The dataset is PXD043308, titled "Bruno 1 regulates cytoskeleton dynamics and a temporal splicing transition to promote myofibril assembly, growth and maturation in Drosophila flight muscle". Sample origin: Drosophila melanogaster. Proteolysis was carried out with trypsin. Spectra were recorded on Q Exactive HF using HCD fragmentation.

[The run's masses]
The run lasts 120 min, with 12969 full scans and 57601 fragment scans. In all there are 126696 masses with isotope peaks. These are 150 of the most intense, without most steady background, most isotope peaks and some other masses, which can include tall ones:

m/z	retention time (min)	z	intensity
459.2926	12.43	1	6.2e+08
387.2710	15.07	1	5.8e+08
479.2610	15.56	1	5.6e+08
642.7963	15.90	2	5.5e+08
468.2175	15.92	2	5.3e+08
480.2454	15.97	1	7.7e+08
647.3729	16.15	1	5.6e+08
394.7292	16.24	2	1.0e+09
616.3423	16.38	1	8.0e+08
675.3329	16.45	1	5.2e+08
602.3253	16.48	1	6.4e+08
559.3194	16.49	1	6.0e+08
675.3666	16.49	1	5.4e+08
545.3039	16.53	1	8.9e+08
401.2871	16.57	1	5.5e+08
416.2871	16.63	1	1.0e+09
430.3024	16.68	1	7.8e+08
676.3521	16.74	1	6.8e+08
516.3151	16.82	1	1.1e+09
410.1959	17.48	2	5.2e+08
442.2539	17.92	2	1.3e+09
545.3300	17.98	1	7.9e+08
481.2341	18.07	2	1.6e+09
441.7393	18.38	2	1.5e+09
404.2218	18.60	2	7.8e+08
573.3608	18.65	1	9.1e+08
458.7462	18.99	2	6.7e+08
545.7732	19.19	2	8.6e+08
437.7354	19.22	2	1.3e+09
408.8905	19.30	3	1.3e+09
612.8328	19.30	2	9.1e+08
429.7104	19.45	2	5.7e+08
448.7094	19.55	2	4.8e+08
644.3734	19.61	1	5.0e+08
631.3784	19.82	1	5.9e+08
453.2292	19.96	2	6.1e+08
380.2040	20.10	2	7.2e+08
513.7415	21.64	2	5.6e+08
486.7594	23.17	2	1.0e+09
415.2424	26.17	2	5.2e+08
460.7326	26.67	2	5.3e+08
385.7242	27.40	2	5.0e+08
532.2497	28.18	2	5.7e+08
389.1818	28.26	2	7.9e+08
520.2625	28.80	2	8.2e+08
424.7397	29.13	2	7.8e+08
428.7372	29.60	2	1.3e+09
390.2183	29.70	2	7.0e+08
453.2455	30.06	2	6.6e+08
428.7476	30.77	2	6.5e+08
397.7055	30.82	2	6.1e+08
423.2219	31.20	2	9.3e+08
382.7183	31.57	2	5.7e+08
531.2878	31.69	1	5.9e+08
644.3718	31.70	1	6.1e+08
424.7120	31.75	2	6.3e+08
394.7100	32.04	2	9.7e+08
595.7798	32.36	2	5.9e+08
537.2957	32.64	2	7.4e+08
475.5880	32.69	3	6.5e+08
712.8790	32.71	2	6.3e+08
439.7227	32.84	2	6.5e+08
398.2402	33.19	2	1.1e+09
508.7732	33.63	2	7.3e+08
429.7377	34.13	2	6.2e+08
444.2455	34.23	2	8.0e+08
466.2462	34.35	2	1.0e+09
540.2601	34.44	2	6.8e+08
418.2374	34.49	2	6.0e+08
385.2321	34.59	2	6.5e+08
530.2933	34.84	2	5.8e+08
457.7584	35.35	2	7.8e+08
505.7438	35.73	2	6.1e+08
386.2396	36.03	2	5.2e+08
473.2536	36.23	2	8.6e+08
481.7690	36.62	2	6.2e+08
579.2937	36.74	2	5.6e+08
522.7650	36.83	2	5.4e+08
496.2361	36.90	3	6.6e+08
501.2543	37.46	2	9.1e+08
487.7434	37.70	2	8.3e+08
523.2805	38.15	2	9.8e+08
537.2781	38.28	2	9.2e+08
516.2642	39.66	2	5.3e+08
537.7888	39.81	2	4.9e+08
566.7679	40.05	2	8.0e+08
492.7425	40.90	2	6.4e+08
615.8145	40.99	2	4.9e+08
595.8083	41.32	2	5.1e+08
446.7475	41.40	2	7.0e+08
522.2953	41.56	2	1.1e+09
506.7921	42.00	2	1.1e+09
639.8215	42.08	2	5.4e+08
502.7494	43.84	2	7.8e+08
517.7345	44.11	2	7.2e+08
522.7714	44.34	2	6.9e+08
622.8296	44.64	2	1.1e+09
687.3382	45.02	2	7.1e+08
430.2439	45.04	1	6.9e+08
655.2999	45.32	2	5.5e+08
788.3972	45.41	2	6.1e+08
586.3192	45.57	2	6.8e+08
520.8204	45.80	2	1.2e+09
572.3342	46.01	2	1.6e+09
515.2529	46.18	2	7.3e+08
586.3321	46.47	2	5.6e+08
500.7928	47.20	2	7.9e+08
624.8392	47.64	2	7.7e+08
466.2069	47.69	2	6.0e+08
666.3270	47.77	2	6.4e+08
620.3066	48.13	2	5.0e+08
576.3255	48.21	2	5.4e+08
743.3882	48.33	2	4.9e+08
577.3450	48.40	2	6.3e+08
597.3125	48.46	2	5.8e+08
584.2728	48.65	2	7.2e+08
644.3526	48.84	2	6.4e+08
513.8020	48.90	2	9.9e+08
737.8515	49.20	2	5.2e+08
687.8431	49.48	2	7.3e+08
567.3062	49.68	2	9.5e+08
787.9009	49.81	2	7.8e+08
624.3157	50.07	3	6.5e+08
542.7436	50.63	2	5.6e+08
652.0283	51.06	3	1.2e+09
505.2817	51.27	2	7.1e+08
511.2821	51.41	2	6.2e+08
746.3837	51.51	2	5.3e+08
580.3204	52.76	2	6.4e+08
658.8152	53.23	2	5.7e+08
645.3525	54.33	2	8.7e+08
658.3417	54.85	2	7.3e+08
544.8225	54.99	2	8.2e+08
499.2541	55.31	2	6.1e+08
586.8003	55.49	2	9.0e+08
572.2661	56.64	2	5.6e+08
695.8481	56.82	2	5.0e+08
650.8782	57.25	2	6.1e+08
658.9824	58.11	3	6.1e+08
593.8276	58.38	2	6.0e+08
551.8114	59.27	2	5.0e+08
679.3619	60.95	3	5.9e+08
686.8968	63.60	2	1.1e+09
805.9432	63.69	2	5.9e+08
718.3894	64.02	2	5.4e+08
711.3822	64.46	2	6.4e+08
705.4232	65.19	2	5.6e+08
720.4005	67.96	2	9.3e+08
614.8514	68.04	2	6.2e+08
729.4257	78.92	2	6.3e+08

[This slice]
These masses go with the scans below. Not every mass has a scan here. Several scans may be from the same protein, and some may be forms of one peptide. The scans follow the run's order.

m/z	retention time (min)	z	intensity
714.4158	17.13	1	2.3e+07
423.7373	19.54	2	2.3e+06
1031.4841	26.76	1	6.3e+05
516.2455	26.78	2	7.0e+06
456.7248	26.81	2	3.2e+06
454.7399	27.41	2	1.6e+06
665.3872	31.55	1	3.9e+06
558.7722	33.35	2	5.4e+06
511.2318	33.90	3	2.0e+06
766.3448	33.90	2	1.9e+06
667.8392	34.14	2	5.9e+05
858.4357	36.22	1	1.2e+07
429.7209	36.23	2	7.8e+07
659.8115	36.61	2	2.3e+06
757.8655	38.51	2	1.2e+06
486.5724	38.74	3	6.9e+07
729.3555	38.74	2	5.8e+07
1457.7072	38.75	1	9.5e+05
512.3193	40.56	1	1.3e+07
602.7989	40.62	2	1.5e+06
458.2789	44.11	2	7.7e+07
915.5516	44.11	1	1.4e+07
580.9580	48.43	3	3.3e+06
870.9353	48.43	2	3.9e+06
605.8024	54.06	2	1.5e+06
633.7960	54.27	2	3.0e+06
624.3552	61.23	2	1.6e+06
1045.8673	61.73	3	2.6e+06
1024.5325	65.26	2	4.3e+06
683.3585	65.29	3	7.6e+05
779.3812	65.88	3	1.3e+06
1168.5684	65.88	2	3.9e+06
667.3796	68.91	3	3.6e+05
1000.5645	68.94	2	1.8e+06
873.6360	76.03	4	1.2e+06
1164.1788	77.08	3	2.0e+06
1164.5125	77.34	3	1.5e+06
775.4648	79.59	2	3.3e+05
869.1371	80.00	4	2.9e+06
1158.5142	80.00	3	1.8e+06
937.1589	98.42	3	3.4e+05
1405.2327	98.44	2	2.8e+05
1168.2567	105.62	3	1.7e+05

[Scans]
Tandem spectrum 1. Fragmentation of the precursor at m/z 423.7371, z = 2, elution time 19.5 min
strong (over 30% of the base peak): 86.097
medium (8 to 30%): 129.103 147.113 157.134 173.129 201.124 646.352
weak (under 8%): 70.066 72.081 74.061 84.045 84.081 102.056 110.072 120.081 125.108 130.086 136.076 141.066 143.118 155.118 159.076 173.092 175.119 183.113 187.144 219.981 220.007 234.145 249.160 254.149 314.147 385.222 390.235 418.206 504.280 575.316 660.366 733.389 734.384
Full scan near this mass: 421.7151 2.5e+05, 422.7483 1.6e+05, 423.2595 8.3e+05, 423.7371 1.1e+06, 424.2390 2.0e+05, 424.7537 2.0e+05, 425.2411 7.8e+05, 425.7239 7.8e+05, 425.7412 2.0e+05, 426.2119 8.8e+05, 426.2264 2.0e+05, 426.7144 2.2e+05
ID: LSAANGVSK
Confidence: confident, 99%
What each peak is:
immonium V: 72.081
immonium K-NH3: 84.081
immonium L/I: 86.097
y1-H2O+: 129.103
y1-NH3+: 130.086
int. SA-H2O: 141.066
y1+: 147.113
int. SA: 159.076
a2+: 173.129
b2-H2O+: 183.113
b2+: 201.124
y2+: 234.145
b3-H2O+: 254.149
int. AANG: 314.147
y4+: 390.235
y5+: 504.280
y6+: 575.316
y7+: 646.352
y8+: 733.389

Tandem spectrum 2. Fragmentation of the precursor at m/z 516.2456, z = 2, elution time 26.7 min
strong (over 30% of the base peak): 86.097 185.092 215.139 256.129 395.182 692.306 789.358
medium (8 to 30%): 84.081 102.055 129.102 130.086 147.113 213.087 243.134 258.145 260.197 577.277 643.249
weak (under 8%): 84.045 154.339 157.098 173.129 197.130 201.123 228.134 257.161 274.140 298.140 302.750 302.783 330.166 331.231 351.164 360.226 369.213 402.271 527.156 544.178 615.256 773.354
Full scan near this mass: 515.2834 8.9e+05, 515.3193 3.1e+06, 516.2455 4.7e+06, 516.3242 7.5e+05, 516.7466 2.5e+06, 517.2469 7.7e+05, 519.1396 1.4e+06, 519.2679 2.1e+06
ID: LEPDGC[+57.0215]NVK
Confidence: confident, 98%
What each peak is:
immonium E-H2O: 84.045
immonium K-NH3: 84.081
immonium L/I: 86.097
immonium E: 102.055
y1-H2O+: 129.102
y1-NH3+: 130.086
y1+: 147.113
int. PD-CO: 185.092
int. PD: 213.087
a2+: 215.139
b2+: 243.134
y3+: 360.226
y7++: 395.182
y5+: 577.277
int. PDGC[+57.0215]NV: 643.249
y6+: 692.306
y7+: 789.358

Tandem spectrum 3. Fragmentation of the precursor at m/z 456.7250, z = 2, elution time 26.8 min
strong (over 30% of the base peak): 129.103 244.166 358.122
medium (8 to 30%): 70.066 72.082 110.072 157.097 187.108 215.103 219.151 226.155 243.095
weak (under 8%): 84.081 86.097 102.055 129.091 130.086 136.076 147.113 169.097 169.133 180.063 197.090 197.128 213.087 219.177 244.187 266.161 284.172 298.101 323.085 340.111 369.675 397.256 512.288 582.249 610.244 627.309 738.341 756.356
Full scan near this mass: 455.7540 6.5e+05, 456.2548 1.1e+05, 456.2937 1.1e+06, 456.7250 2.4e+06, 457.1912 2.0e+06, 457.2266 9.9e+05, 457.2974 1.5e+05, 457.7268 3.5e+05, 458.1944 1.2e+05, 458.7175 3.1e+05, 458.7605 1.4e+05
ID: GVEDDLHK
Confidence: confident, 99%
What each peak is:
immonium V: 72.082
immonium K-NH3: 84.081
immonium L/I: 86.097
immonium E: 102.055
immonium H: 110.072
a2+: 129.103
y1-NH3+: 130.086
y1+: 147.113
b2+: 157.097
y2-H2O+: 266.161
y2+: 284.172
y6-H2O++: 369.675
y3+: 397.256
y4+: 512.288
y5+: 627.309
y6-H2O+: 738.341
y6+: 756.356

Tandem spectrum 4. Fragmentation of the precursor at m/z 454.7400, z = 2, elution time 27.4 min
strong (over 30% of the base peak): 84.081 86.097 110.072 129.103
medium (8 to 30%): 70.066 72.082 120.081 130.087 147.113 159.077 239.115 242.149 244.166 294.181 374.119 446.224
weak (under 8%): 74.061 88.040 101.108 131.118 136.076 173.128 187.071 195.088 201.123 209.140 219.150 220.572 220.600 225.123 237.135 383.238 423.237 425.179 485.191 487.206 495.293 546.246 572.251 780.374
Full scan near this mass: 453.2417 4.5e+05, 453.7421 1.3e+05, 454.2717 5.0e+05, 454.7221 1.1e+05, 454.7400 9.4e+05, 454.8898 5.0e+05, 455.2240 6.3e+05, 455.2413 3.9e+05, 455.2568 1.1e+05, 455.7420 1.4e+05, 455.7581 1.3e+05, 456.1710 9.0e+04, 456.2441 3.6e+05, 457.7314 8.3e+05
ID: KDEELFK
Confidence: fairly confident, 95%
What each peak is:
immonium K-NH3: 84.081
immonium L/I: 86.097
immonium D: 88.040
a1+: 101.108
immonium F: 120.081
y1-H2O+: 129.103
y1-NH3+: 130.087
y1+: 147.113
y2+: 294.181
int. DEE: 374.119
parent-NH3++: 446.224
b4-NH3+: 485.191
int. DEEL: 487.206
y6+: 780.374

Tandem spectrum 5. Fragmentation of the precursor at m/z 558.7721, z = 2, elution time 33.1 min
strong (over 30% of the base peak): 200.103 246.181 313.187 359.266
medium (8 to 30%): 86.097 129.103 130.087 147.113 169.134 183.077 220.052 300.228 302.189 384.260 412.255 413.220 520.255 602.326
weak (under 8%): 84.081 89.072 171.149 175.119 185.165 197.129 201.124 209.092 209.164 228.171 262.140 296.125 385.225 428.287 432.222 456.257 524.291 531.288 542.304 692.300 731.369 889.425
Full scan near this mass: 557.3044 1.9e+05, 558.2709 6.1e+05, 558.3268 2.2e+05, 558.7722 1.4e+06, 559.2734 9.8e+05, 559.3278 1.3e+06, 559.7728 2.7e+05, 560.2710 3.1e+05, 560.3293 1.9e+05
ID: EPSAEAVDAAR isolated at M+1
Confidence: fairly confident, 90%
What each peak is:
y1+: 175.119
b2-H2O+: 209.092
b3-H2O+: 296.125
y4+: 432.222
y5+: 531.288
y6+: 602.326
y7+: 731.369

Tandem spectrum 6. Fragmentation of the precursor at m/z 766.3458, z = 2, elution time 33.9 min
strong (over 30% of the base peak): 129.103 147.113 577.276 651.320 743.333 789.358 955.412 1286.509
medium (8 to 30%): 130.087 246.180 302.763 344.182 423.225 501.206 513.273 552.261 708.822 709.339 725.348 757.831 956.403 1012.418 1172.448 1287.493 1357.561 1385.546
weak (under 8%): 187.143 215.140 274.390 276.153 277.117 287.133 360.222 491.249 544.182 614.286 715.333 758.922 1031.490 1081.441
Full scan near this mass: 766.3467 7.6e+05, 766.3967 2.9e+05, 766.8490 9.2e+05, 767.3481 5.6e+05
Compared with scan 2, this peptide measures about 500.20 Da heavier. Shared peaks include that scan's y1+, y3+, y5+ and y7+. Moved by the same mass: that scan's b2+ to 743.333 (b6+ here).
ID: DDNRLEPDGC[+57.0215]NVK
Confidence: confident, 99%
What each peak is:
y1-H2O+: 129.103
y1-NH3+: 130.087
y1+: 147.113
y2+: 246.180
y3+: 360.222
b4+: 501.206
int. PDGC[+57.0215]N: 544.182
y5+: 577.276
b5+: 614.286
y11++: 651.320
y12++: 708.822
a6+: 715.333
b6+: 743.333
parent-NH3++: 757.831
y7+: 789.358
b8+: 955.412
b9+: 1012.418
y9+: 1031.490
b10+: 1172.448
b11+: 1286.509

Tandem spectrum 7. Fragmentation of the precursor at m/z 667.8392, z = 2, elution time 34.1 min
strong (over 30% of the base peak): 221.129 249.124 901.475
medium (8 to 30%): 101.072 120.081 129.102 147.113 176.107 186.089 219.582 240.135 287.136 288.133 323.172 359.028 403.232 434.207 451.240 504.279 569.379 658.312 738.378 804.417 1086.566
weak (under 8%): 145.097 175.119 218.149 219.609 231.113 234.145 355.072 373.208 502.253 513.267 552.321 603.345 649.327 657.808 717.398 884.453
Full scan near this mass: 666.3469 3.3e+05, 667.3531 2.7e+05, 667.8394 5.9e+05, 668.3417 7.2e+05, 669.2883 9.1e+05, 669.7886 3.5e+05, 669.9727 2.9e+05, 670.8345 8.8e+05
ID: FTGQPSNVTGQAK
Confidence: confident, 99%
What each peak is:
immonium Q: 101.072
immonium F: 120.081
y1-H2O+: 129.102
y1+: 147.113
int. GQ: 186.089
y2+: 218.149
a2+: 221.129
b2-H2O+: 231.113
b2+: 249.124
int. TGQ: 287.136
b3-H2O+: 288.133
y4+: 403.232
b4+: 434.207
y9++: 451.240
y5+: 504.279
y6+: 603.345
y7+: 717.398
y8+: 804.417
y9-NH3+: 884.453
y9+: 901.475
y11+: 1086.566

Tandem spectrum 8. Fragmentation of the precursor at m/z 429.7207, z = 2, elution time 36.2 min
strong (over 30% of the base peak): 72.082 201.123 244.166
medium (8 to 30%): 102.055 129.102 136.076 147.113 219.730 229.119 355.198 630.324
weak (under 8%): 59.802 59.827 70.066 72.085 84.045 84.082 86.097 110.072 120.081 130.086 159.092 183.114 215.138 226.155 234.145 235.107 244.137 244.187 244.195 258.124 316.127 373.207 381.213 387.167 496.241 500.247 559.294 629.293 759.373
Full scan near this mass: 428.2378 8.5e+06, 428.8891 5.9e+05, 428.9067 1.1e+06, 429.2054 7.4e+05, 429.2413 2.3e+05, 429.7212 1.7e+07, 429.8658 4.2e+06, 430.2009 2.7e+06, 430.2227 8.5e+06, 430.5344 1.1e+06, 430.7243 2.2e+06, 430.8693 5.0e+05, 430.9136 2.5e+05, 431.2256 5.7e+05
ID: VEAWEPK
Confidence: confident, 99%
What each peak is:
immonium P: 70.066
immonium V: 72.082
immonium E-H2O: 84.045
immonium K-NH3: 84.082
immonium E: 102.055
y1-H2O+: 129.102
y1-NH3+: 130.086
y1+: 147.113
immonium W: 159.092
a2+: 201.123
y2-H2O+: 226.155
b2+: 229.119
y2+: 244.166
int. AW: 258.124
int. WE: 316.127
y3-H2O+: 355.198
y3+: 373.207
int. EAW: 387.167
y4+: 559.294
y5+: 630.324
y6+: 759.373

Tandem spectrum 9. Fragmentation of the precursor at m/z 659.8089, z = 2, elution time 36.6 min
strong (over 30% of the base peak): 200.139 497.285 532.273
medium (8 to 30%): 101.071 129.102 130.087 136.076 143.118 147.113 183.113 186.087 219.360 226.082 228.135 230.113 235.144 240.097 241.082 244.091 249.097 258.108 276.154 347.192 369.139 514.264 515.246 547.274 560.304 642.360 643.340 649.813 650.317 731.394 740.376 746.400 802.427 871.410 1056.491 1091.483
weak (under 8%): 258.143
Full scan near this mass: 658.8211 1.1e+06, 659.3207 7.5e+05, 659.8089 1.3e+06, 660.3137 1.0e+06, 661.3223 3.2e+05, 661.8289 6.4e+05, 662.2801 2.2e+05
ID: NIEENASADVEK
Confidence: fairly confident, 90%
What each peak is:
y1-H2O+: 129.102
y1-NH3+: 130.087
y1+: 147.113
a2+: 200.139
b2+: 228.135
y2-H2O+: 258.143
y2+: 276.154
y10+: 1091.483
Probable co-eluting peptide: QEQEAALAEAEK/2 at m/z 658.82, with b2+ 258.108, y3+ 347.192, y5+ 547.274, y7+ 731.394, y8+ 802.427

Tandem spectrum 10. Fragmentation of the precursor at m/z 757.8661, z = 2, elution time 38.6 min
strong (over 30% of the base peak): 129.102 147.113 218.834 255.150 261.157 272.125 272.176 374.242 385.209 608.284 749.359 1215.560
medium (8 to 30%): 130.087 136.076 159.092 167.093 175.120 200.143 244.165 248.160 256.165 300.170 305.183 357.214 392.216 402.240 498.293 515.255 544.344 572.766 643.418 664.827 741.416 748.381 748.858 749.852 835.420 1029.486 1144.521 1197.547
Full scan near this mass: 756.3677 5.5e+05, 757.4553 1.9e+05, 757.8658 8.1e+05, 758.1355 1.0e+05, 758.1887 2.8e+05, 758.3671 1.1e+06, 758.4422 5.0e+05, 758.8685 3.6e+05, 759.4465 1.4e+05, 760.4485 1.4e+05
ID: WIADH[+57.0215]SENLSGTK
Confidence: leaning, 75%
What each peak is:
y1-H2O+: 129.102
y1-NH3+: 130.087
y1+: 147.113
immonium W: 159.092
y2+: 248.160
a2+: 272.176
b2+: 300.170
y3+: 305.183
y4+: 392.216
y9++: 515.255
y10++: 572.766
y11++: 608.284
y12++: 664.827
y7+: 748.381
parent-H2O++: 748.858
parent-NH3++: 749.359
y8+: 835.420
y9+: 1029.486
y10+: 1144.521
y11-H2O+: 1197.547
y11+: 1215.560

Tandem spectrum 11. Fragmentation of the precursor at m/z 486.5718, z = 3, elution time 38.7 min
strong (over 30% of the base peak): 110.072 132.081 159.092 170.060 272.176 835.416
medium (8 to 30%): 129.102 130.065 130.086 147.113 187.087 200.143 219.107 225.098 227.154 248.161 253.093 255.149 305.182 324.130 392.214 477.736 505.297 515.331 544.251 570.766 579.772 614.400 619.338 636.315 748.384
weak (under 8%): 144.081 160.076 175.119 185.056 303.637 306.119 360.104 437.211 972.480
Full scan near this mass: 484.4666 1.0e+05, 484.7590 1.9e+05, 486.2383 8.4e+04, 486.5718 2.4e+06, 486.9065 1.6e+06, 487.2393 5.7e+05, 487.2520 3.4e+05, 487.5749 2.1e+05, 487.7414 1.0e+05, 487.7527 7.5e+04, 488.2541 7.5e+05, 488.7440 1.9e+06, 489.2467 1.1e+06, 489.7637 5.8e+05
ID: WIADHSENLSGTK
Confidence: confident, 99%
What each peak is:
immonium H: 110.072
y1-H2O+: 129.102
y1-NH3+: 130.086
y1+: 147.113
immonium W: 159.092
int. HS: 225.098
y2+: 248.161
int. DH: 253.093
a2+: 272.176
y3+: 305.182
int. ADH: 324.130
y4+: 392.214
y9-H2O++: 477.736
y5+: 505.297
y10++: 544.251
y11-H2O++: 570.766
y11++: 579.772
y6+: 619.338
y12++: 636.315
y7+: 748.384
y8+: 835.416
y9+: 972.480

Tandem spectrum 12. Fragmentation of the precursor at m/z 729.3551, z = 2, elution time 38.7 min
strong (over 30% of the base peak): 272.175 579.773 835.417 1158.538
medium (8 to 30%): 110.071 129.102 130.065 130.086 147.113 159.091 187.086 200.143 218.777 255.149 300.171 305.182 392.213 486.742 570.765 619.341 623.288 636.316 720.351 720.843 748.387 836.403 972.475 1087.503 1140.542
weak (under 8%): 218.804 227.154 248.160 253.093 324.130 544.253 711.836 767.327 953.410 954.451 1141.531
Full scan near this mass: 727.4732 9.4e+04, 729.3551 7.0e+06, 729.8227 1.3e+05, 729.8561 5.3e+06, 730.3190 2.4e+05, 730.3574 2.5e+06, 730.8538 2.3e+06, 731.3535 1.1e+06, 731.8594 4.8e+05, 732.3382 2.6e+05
The same neutral mass as scan 11, at another charge and at about the same time. Recurring here: scan 11's y4+, y6+, y7+, y8+, y9+, y10++, y11++ and y12++.
ID: WIADHSENLSGTK
Confidence: confident, 99%
What each peak is:
immonium H: 110.071
y1-H2O+: 129.102
y1-NH3+: 130.086
y1+: 147.113
immonium W: 159.091
y2+: 248.160
int. DH: 253.093
a2+: 272.175
b2+: 300.171
y3+: 305.182
int. ADH: 324.130
y4+: 392.213
y9++: 486.742
y10++: 544.253
y11-H2O++: 570.765
y11++: 579.773
y6+: 619.341
b5+: 623.288
y12++: 636.316
parent-H2O++: 720.351
parent-NH3++: 720.843
y7+: 748.387
y8+: 835.417
b8+: 953.410
y9+: 972.475
y10+: 1087.503
y11+: 1158.538

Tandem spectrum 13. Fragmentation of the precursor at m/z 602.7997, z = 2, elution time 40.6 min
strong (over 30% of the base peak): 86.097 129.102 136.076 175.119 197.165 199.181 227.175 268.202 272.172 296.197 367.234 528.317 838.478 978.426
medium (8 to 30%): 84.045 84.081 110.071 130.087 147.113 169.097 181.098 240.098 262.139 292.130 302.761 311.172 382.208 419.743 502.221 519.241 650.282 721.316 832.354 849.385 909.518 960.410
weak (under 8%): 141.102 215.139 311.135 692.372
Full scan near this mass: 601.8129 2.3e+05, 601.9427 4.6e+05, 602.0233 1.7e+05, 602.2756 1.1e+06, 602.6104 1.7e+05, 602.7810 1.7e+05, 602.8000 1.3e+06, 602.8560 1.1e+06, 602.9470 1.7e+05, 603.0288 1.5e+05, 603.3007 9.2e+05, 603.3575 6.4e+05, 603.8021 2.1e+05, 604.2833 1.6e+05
ID: LLEQAMQEDK
Confidence: confident, 99%
What each peak is:
immonium E-H2O: 84.045
immonium K-NH3: 84.081
immonium L/I: 86.097
y1-H2O+: 129.102
y1-NH3+: 130.087
y1+: 147.113
a2+: 199.181
b2+: 227.175
y2+: 262.139
y4+: 519.241
y5+: 650.282
y6+: 721.316
y7-NH3+: 832.354
y7+: 849.385
y8-H2O+: 960.410
y8+: 978.426

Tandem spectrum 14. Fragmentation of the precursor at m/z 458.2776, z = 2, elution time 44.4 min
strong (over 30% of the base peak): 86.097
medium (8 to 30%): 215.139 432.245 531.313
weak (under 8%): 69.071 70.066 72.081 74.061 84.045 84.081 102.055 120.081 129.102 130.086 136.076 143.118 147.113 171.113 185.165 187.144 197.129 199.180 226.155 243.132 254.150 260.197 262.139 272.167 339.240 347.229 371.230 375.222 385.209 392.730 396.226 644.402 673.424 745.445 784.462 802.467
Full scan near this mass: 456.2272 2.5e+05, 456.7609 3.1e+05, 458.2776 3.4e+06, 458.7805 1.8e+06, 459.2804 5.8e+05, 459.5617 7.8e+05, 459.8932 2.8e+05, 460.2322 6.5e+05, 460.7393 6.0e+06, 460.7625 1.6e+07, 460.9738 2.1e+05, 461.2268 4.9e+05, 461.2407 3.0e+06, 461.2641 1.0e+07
ID: IGTLVGIDK
Confidence: confident, 99%
What each peak is:
immonium V: 72.081
immonium T: 74.061
immonium K-NH3: 84.081
immonium L/I: 86.097
y1-H2O+: 129.102
y1-NH3+: 130.086
a2+: 143.118
y1+: 147.113
b2+: 171.113
int. TL-CO: 187.144
int. TL-H2O: 197.129
int. TL: 215.139
b3-H2O+: 254.150
y2+: 262.139
int. GTLV: 371.230
y3+: 375.222
int. VGID: 385.209
y8-H2O++: 392.730
y4+: 432.245
y5+: 531.313
y6+: 644.402
y7+: 745.445
y8-H2O+: 784.462
y8+: 802.467

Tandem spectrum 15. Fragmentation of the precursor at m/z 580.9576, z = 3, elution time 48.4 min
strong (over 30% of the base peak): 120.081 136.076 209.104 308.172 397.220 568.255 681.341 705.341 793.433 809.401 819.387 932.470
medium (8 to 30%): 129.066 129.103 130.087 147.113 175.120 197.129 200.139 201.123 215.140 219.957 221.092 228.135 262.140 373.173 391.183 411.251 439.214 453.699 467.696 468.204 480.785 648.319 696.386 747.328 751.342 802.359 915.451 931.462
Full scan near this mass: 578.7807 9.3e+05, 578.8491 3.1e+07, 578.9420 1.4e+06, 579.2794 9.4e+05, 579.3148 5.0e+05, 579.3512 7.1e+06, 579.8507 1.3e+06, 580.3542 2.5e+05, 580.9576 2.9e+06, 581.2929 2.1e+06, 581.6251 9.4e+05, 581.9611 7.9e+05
ID: AHVMEIQLNGGSIEDK
Confidence: confident, 99%
What each peak is:
y1-H2O+: 129.103
y1-NH3+: 130.087
y1+: 147.113
int. LN-CO: 200.139
int. SI: 201.123
b2+: 209.104
int. LN: 228.135
y2+: 262.140
b3+: 308.172
y3-H2O+: 373.173
y3+: 391.183
b4+: 439.214
b5+: 568.255
y6+: 648.319
b6+: 681.341
y7+: 705.341
y8-NH3+: 802.359
b7+: 809.401
y8+: 819.387
y9-NH3+: 915.451
y9+: 932.470

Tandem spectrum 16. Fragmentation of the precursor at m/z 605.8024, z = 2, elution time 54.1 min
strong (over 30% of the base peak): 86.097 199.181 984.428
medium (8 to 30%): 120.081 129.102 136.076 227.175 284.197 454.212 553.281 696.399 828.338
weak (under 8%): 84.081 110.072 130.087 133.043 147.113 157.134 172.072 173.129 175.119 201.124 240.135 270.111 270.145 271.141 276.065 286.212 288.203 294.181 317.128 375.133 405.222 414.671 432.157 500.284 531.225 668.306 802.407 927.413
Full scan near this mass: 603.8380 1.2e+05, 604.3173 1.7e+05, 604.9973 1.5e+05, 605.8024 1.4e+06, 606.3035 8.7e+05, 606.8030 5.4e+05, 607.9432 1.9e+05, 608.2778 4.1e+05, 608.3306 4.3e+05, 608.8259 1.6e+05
ID: IIGVC[+57.0215]DVC[+57.0215]FK
Confidence: confident, 99%
What each peak is:
immonium K-NH3: 84.081
immonium L/I: 86.097
immonium F: 120.081
y1-H2O+: 129.102
y1-NH3+: 130.087
immonium C(cam): 133.043
y1+: 147.113
a2+: 199.181
b2+: 227.175
int. C[+57.0215]D: 276.065
b3+: 284.197
y2+: 294.181
int. GVC[+57.0215]: 317.128
int. VC[+57.0215]D: 375.133
y6++: 414.671
int. GVC[+57.0215]D: 432.157
y3+: 454.212
y4+: 553.281
y5+: 668.306
y6+: 828.338
y7+: 927.413
y8+: 984.428

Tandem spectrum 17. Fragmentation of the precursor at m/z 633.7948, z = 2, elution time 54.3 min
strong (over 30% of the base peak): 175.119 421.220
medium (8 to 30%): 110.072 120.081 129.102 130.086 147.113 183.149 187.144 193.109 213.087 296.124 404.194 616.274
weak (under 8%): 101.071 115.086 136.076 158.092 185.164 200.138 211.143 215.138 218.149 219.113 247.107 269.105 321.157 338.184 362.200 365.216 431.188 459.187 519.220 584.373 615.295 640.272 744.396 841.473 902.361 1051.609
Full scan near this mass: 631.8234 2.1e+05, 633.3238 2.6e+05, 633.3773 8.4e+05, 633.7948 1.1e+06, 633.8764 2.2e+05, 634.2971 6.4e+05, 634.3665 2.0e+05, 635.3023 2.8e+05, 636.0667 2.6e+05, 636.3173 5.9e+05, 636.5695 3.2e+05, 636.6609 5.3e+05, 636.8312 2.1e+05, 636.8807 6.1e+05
ID: HMEEIFDFAK
Confidence: confident, 99%
What each peak is:
immonium H: 110.072
immonium F: 120.081
y1-H2O+: 129.102
y1-NH3+: 130.086
y1+: 147.113
y2-H2O+: 200.138
y2+: 218.149
b2+: 269.105
y3+: 365.216
b5+: 640.272
b7+: 902.361

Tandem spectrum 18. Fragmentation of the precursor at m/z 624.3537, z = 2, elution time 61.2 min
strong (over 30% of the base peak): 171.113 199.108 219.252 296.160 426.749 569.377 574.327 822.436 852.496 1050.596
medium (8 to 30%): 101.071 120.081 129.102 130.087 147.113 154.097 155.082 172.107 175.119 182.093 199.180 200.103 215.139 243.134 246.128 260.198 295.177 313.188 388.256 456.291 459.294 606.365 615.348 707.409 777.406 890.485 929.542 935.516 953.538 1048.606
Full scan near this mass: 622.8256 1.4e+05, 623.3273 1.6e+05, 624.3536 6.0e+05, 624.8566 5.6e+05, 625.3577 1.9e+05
ID: QALIDTFAQLK
Confidence: confident, 99%
What each peak is:
a1+: 101.071
immonium F: 120.081
y1-H2O+: 129.102
y1-NH3+: 130.087
y1+: 147.113
a2+: 172.107
b2-H2O+: 182.093
b2+: 200.103
y2+: 260.198
b3-H2O+: 295.177
b3-NH3+: 296.160
b3+: 313.188
y3+: 388.256
y4+: 459.294
y5+: 606.365
parent-H2O++: 615.348
y6+: 707.409
y7+: 822.436
y8+: 935.516
y9+: 1048.606

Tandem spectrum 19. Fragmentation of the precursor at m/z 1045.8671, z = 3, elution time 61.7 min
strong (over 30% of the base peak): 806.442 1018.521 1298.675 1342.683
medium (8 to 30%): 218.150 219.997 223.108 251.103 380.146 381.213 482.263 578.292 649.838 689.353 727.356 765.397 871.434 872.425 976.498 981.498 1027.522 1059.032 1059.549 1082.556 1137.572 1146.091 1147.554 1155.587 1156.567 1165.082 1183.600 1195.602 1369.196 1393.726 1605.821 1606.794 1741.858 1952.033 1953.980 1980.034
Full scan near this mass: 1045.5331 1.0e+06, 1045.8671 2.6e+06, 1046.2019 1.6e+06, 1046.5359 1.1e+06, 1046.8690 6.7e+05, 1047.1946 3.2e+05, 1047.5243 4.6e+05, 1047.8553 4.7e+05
ID: LGATESSVVHTTPLPDFGGLHPDPNLTYAK isolated at M+1
Confidence: fairly confident, 90%
What each peak is:
y2+: 218.150
y3+: 381.213
y4+: 482.263
y10++: 578.292
b8-H2O+: 727.356
y14++: 765.397
y7+: 806.442
y16++: 871.434
y18++: 976.498
b10+: 981.498
y9+: 1018.521
b21++: 1059.032
b11+: 1082.556
y10-H2O+: 1137.572
y21++: 1146.091
y10+: 1155.587
b23++: 1165.082
b12+: 1183.600
y22++: 1195.602
b27-NH3++: 1369.196
b14+: 1393.726
b16+: 1605.821
y16+: 1741.858
b20+: 1980.034

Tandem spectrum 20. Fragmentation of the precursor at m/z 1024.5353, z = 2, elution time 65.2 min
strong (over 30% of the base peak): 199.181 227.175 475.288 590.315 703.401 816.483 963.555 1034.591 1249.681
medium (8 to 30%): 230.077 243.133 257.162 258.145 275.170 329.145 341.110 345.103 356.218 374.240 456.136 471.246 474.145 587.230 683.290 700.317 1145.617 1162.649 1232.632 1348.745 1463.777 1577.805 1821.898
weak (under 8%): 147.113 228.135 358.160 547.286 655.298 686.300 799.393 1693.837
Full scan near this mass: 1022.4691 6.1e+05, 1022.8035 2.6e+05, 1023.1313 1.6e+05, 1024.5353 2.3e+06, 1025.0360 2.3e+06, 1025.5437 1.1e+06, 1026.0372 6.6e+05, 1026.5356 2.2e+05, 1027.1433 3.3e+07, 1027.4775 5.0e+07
ID: ILEDNDVSQAFLIDTVQK
Confidence: confident, 99%
What each peak is:
y1+: 147.113
a2+: 199.181
b2+: 227.175
int. VQ: 228.135
int. DN: 230.077
int. LE: 243.133
y2-H2O+: 257.162
y2-NH3+: 258.145
y2+: 275.170
int. NDV: 329.145
int. DND: 345.103
b3+: 356.218
int. LED: 358.160
y3+: 374.240
b4+: 471.246
int. EDND: 474.145
y4+: 475.288
y5+: 590.315
b6-NH3+: 683.290
b6+: 700.317
y6+: 703.401
y7+: 816.483
y8+: 963.555
y9+: 1034.591
y10-NH3+: 1145.617
y10+: 1162.649
y11+: 1249.681
y12+: 1348.745
y13+: 1463.777
y14+: 1577.805
y16+: 1821.898

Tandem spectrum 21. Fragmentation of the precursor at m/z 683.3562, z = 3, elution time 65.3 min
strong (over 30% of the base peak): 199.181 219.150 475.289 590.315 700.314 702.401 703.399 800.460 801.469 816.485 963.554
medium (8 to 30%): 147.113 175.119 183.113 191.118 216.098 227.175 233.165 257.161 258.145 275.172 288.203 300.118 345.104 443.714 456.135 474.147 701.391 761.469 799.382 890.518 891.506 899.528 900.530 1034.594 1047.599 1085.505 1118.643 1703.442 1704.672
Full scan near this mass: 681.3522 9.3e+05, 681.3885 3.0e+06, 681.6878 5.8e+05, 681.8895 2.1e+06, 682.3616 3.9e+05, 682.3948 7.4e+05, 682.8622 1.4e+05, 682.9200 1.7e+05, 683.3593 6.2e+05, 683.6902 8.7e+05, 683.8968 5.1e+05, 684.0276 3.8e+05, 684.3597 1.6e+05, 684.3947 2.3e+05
Same neutral mass as scan 20, at another charge and at about the same time. Shared peaks include scan 20's y1+, y2+, y4+, y5+, y6+, y7+, y8+ and y9+.
ID: ILEDNDVSQAFLIDTVQK
Confidence: confident, 99%
What each peak is:
y1+: 147.113
a2+: 199.181
int. SQ: 216.098
b2+: 227.175
y2-H2O+: 257.161
y2-NH3+: 258.145
y2+: 275.172
int. DND: 345.104
int. EDND: 474.147
y4+: 475.289
y5+: 590.315
b6+: 700.314
y6+: 703.399
b7+: 799.382
y7+: 816.485
y8+: 963.554
y9+: 1034.594
b10+: 1085.505

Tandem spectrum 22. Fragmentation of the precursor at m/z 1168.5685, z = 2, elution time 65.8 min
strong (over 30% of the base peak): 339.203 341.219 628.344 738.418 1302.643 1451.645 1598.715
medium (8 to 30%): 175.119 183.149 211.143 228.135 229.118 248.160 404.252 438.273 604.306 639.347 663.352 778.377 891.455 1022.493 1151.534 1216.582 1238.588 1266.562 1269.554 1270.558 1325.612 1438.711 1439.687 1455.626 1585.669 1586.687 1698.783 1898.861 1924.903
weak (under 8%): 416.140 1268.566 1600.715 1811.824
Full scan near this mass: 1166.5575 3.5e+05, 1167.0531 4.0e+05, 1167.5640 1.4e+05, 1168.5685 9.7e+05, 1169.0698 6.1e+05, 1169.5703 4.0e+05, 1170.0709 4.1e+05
ID: PIQVSNVFGQDEMIDC[+57.0215]VGVTK
Confidence: confident, 99%
What each peak is:
a2+: 183.149
b2+: 211.143
int. QV: 228.135
int. ID: 229.118
y2+: 248.160
b3+: 339.203
int. IQV: 341.219
y4+: 404.252
b4+: 438.273
b6+: 639.347
y6+: 663.352
b7+: 738.418
y7+: 778.377
y8+: 891.455
y9+: 1022.493
y10+: 1151.534
y11+: 1266.562
y13+: 1451.645
y14+: 1598.715
y16+: 1811.824
y17+: 1898.861

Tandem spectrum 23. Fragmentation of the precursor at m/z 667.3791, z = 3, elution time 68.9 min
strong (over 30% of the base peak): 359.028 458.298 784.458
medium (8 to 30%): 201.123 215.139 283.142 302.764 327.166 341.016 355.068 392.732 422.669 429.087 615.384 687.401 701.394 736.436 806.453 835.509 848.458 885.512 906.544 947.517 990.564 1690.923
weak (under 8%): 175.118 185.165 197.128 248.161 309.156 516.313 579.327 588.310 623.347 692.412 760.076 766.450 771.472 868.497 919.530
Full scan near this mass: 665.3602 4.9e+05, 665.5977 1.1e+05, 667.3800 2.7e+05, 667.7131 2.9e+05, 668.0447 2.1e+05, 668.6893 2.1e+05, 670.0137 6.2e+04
ID: VLGPGQLAVAFYPTQPLTK
Confidence: fairly confident, 90%
What each peak is:
a2+: 185.165
int. LT-H2O: 197.128
int. LT: 215.139
y2+: 248.161
int. PGQ: 283.142
int. PTQ-H2O: 309.156
int. PTQ: 327.166
y7++: 392.732
y4+: 458.298
y6+: 687.401
b8+: 736.436
y7-H2O+: 766.450
y7+: 784.458
b9+: 835.509
b10+: 906.544
y8+: 947.517

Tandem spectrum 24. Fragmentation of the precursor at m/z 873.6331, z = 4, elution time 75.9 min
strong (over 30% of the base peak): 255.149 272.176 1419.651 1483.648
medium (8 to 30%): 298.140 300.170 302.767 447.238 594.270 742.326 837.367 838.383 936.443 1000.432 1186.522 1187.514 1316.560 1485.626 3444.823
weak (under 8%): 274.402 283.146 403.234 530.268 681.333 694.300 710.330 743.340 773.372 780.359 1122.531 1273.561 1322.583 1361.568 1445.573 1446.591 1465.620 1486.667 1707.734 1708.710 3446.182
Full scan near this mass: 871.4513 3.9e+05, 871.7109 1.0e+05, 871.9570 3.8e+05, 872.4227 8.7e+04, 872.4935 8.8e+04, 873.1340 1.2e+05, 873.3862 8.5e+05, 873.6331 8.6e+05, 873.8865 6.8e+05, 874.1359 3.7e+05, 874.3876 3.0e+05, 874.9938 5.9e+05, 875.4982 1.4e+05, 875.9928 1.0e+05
ID: WIEFAPHVN[+0.9840]MDYDGSMIPAEWYGWM[+15.9949]HYK isolated at M+1
Confidence: tentative, 55%
Next best: WIEFAPHVNMDYDGSMIPAEWYGWM[+15.9949]HYK isolated at M+2 (doubtful, 35%)
A deamidated peptide is hard to tell from a heavier isotope of the unmodified one.
What each peak is, assuming the first:
a2+: 272.176
int. PAE: 298.140
b2+: 300.170
y3+: 447.238
y4-CH4SO+: 530.268
y4+: 594.270
y11-CH4SO++: 710.330
y11++: 742.326
y6-CH4SO+: 773.372
y5+: 780.359
y6+: 837.367
y7+: 1000.432
y8+: 1186.522
y11-CH4SO+: 1419.651
y11-H2O+: 1465.620
y11+: 1483.648

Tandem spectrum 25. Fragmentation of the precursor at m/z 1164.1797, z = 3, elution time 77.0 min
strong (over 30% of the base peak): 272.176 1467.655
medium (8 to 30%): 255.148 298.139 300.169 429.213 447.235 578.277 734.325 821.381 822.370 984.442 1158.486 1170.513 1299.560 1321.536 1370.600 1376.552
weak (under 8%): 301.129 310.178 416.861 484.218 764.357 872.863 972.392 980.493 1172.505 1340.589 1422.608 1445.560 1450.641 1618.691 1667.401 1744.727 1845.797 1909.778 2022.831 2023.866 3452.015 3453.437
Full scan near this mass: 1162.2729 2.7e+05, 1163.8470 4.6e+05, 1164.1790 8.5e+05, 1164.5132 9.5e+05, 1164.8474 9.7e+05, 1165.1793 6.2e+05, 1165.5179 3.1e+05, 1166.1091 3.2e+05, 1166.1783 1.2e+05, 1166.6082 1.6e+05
ID: WIEFAPHVNMDYDGSM[+15.9949]IPAEWYGWMHYK isolated at M+1
Confidence: fairly confident, 90%
Next best: WIEFAPHVNM[+15.9949]DYDGSMIPAEWYGWMHYK isolated at M+1 (doubtful, 5%)
Too few site-determining ions to place the modification firmly.
What each peak is, assuming the first:
a2+: 272.176
int. PAE: 298.139
b2+: 300.169
int. HY: 301.129
y2+: 310.178
b3+: 429.213
y3+: 447.235
y7-NH3++: 484.218
y4+: 578.277
y11++: 734.325
y5+: 764.357
y6+: 821.381
b15-H2O++: 872.863
b8+: 980.493
y7+: 984.442
y8+: 1170.513
y9+: 1299.560
b11+: 1340.589
y10+: 1370.600
y11-NH3+: 1450.641
y11+: 1467.655
b13+: 1618.691
b15-H2O+: 1744.727
b16-CH4SO+: 1845.797
b16+: 1909.778

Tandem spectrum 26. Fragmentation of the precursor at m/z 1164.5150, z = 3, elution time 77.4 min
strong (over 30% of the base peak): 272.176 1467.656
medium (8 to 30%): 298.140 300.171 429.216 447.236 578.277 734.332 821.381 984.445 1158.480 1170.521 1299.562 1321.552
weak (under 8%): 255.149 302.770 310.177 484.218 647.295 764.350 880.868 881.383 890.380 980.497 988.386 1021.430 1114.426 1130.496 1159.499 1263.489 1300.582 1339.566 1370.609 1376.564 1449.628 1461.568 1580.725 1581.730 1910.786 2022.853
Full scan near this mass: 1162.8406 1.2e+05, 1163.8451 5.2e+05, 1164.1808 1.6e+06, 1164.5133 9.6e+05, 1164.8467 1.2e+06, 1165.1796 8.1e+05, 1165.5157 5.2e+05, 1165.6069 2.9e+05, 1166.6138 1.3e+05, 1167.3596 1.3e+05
ID: WIEFAPHVNM[+15.9949]DYDGSMIPAEWYGWMHYK isolated at M+2
Confidence: leaning, 75%
Next best: WIEFAPHVNMDYDGSM[+15.9949]IPAEWYGWMHYK isolated at M+2 (doubtful, 20%)
Too few site-determining ions to place the modification firmly.
What each peak is, assuming the first:
a2+: 272.176
int. PAE: 298.140
b2+: 300.171
y2+: 310.177
b3+: 429.216
y3+: 447.236
y7-NH3++: 484.218
y4+: 578.277
y11++: 734.332
y5+: 764.350
y6+: 821.381
b15-H2O++: 880.868
b8+: 980.497
y7+: 984.445
y8+: 1170.521
y9+: 1299.562
b11-NH3+: 1339.566
y10+: 1370.609
y11-H2O+: 1449.628
y11+: 1467.656
y12+: 1580.725
y12+ iso1: 1581.730
b17+: 2022.853

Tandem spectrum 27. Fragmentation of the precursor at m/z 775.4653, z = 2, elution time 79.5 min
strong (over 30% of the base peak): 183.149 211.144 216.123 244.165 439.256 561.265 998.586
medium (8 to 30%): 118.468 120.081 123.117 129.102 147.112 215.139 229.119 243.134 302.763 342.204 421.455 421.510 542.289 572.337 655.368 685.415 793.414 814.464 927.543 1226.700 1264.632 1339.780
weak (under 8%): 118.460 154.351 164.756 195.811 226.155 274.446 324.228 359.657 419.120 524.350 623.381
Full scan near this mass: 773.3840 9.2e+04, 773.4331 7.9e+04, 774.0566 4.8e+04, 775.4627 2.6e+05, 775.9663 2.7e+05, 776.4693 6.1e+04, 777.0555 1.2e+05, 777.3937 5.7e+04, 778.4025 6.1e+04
ID: PLIDIALEISQLPK
Confidence: confident, 99%
What each peak is:
y1-H2O+: 129.102
y1+: 147.112
a2+: 183.149
b2+: 211.144
int. LE-CO: 215.139
y2-H2O+: 226.155
int. ID: 229.119
int. LE: 243.134
y2+: 244.165
b3+: 324.228
int. LID: 342.204
b4+: 439.256
y5+: 572.337
b6+: 623.381
y6+: 685.415
y7+: 814.464
y8+: 927.543
y9+: 998.586
y11+: 1226.700
y12+: 1339.780

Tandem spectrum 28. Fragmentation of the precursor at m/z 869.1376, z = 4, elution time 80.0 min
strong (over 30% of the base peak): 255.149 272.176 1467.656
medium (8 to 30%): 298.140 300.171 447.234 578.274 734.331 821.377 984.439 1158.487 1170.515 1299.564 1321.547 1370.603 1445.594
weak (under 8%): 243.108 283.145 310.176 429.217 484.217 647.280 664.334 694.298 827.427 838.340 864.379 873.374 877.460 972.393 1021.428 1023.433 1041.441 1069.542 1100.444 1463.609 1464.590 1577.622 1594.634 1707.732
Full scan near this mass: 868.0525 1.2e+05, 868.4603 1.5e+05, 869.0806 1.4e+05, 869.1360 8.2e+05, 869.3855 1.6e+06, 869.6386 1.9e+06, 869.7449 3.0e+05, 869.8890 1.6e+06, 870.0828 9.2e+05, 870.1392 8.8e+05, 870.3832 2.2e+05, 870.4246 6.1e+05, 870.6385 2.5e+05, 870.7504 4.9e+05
ID: WIEFAPHVNMDYDGSMIPAEWYGWMHYK
Confidence: fairly confident, 90%
What each peak is:
a2+: 272.176
int. PAE: 298.140
b2+: 300.171
y2+: 310.176
b3+: 429.217
y3+: 447.234
y7-NH3++: 484.217
y4+: 578.274
int. PAEWY: 647.280
int. PHVNMD: 694.298
y11++: 734.331
y6+: 821.377
b15-NH3++: 873.374
y7+: 984.439
y8+: 1170.515
y9+: 1299.564
y10+: 1370.603
y11+: 1467.656

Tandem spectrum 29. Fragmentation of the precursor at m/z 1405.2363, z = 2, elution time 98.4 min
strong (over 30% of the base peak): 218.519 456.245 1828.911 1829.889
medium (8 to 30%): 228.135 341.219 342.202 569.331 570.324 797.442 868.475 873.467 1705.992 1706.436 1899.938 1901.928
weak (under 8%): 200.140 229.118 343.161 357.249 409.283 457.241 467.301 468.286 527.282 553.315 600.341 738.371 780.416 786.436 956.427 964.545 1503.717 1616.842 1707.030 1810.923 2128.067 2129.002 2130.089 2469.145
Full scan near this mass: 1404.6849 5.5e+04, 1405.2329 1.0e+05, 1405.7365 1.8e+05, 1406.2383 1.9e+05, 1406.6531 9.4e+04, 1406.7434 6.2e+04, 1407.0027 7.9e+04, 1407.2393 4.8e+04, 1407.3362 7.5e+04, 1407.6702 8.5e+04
ID: NLIDLIDLAPDLC[+57.0215]EDLLSSVDQPLK
Confidence: confident, 99%
What each peak is:
a2+: 200.140
b2+: 228.135
int. ID: 229.118
b3+: 341.219
int. LID: 342.202
int. VDQ: 343.161
y3+: 357.249
b4+: 456.245
y4-H2O+: 467.301
y4-NH3+: 468.286
b5+: 569.331
y5+: 600.341
b7-NH3+: 780.416
y7+: 786.436
b7+: 797.442
y8+: 873.467
b9-NH3+: 964.545
y13+: 1503.717
y14+: 1616.842
y16-H2O+: 1810.923
y16+: 1828.911
y17+: 1899.938
y19+: 2128.067

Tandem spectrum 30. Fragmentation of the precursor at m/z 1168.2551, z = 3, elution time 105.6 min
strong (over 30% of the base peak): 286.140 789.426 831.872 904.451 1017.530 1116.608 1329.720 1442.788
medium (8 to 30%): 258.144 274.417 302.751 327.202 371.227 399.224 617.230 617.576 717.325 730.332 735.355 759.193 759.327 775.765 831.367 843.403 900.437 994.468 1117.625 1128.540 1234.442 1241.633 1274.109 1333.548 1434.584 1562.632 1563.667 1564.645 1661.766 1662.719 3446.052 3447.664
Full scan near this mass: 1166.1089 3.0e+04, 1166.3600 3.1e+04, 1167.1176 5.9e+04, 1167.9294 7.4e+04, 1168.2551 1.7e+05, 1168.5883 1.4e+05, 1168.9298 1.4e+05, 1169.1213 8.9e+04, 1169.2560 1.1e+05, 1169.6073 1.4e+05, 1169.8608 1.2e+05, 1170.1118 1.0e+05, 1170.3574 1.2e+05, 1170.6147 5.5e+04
ID: EGVIPPFC[+57.0215]DLLSC[+57.0215]QDTQVINVVLDGLNNMLK isolated at M+1
Confidence: fairly confident, 85%
What each peak is:
a3+: 258.144
b3+: 286.140
int. VIN: 327.202
a4+: 371.227
b4+: 399.224
y7+: 789.426
b8+: 900.437
y8+: 904.451
y9+: 1017.530
y10+: 1116.608
b10+: 1128.540
b11+: 1241.633
y12+: 1329.720
y13+: 1442.788

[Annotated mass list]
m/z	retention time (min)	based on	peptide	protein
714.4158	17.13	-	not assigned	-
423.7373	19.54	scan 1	LSAANGVSK	Pgm1
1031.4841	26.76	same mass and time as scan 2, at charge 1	LEPDGC[+57.0215]NVK	RpL10
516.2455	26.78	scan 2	LEPDGC[+57.0215]NVK	RpL10
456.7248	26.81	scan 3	GVEDDLHK	eIF3m
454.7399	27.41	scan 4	KDEELFK	baf
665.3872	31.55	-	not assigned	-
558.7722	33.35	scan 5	EPSAEAVDAAR isolated at M+1	NLaz
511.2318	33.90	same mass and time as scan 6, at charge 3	DDNRLEPDGC[+57.0215]NVK	RpL10
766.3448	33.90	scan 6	DDNRLEPDGC[+57.0215]NVK	RpL10
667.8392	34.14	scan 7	FTGQPSNVTGQAK	NLaz
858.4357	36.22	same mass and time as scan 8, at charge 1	VEAWEPK	ND-B17.2
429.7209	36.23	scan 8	VEAWEPK	ND-B17.2
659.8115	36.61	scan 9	NIEENASADVEK	Rab8
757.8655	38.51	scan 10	WIADH[+57.0215]SENLSGTK (uncertain)	ND-B17.2, if the peptide is right
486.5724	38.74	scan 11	WIADHSENLSGTK	ND-B17.2
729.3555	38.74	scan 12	WIADHSENLSGTK	ND-B17.2
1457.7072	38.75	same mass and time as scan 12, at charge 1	WIADHSENLSGTK	ND-B17.2
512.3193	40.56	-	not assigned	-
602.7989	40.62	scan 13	LLEQAMQEDK	ScpX
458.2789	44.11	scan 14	IGTLVGIDK	ND-B17.2
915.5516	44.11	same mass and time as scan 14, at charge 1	IGTLVGIDK	ND-B17.2
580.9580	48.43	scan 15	AHVMEIQLNGGSIEDK	RpL3
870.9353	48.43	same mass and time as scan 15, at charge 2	AHVMEIQLNGGSIEDK	RpL3
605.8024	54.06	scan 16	IIGVC[+57.0215]DVC[+57.0215]FK	eIF3m
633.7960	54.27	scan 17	HMEEIFDFAK	Pgm1
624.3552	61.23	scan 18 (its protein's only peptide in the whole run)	QALIDTFAQLK	Ugt302C1 (rests on one peptide)
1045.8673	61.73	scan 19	LGATESSVVHTTPLPDFGGLHPDPNLTYAK isolated at M+1	Pgm1
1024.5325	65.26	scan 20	ILEDNDVSQAFLIDTVQK	NLaz
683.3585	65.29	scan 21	ILEDNDVSQAFLIDTVQK	NLaz
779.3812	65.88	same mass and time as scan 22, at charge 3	PIQVSNVFGQDEMIDC[+57.0215]VGVTK	RpL3
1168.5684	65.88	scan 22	PIQVSNVFGQDEMIDC[+57.0215]VGVTK	RpL3
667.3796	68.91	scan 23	VLGPGQLAVAFYPTQPLTK	NLaz
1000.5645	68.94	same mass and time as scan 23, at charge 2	VLGPGQLAVAFYPTQPLTK	NLaz
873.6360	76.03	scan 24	WIEFAPHVN[+0.9840]MDYDGSMIPAEWYGWM[+15.9949]HYK isolated at M+1 (uncertain)	ND-B17.2
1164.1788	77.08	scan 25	WIEFAPHVNMDYDGSM[+15.9949]IPAEWYGWMHYK isolated at M+1 (site uncertain)	ND-B17.2
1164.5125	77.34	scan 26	WIEFAPHVNM[+15.9949]DYDGSMIPAEWYGWMHYK isolated at M+2 (site uncertain)	ND-B17.2
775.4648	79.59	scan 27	PLIDIALEISQLPK	Pgm1
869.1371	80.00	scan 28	WIEFAPHVNMDYDGSMIPAEWYGWMHYK	ND-B17.2
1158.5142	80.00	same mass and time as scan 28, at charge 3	WIEFAPHVNMDYDGSMIPAEWYGWMHYK	ND-B17.2
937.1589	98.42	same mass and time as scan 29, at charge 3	NLIDLIDLAPDLC[+57.0215]EDLLSSVDQPLK	cpb
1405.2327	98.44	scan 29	NLIDLIDLAPDLC[+57.0215]EDLLSSVDQPLK	cpb
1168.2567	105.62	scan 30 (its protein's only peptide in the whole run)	EGVIPPFC[+57.0215]DLLSC[+57.0215]QDTQVINVVLDGLNNMLK isolated at M+1	Kap-alpha3 (rests on one peptide)

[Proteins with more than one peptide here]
- Scans 1, 17, 19 and 27: 4 peptides of Phosphoglucomutase 1 (Pgm1, Q9VUY9). These scans cover residues 76-84, 195-204, 241-270 and 536-549 of its 560 residues.
- Scans 2 and 6: 2 peptides of Large ribosomal subunit protein uL16 (RpL10, O61231). These scans cover residues 186-198 of its 218 residues.
- Scans 3 and 16: 2 peptides of Eukaryotic translation initiation factor 3 subunit M (eIF3m, Q7JVI3). These scans cover residues 38-55 of its 387 residues.
- Scans 5, 7, 20, 21 and 23: 4 peptides of Apolipoprotein D (NLaz, M9PBN2). These scans cover residues 90-121, 160-170 and 172-189 of its 245 residues.
- Scans 8, 11, 12, 14, 24, 25, 26 and 28: 4 peptides of NADH dehydrogenase [ubiquinone] 1 alpha subcomplex subunit 12 (ND-B17.2, Q9VQD7). These scans cover residues 38-46, 64-91, 107-119 and 132-138 of its 142 residues. Scan 10 may belong here too.
- Scans 15 and 22: 2 peptides of Large ribosomal subunit protein uL3 (RpL3, O16797). These scans cover residues 178-193 and 204-224 of its 416 residues.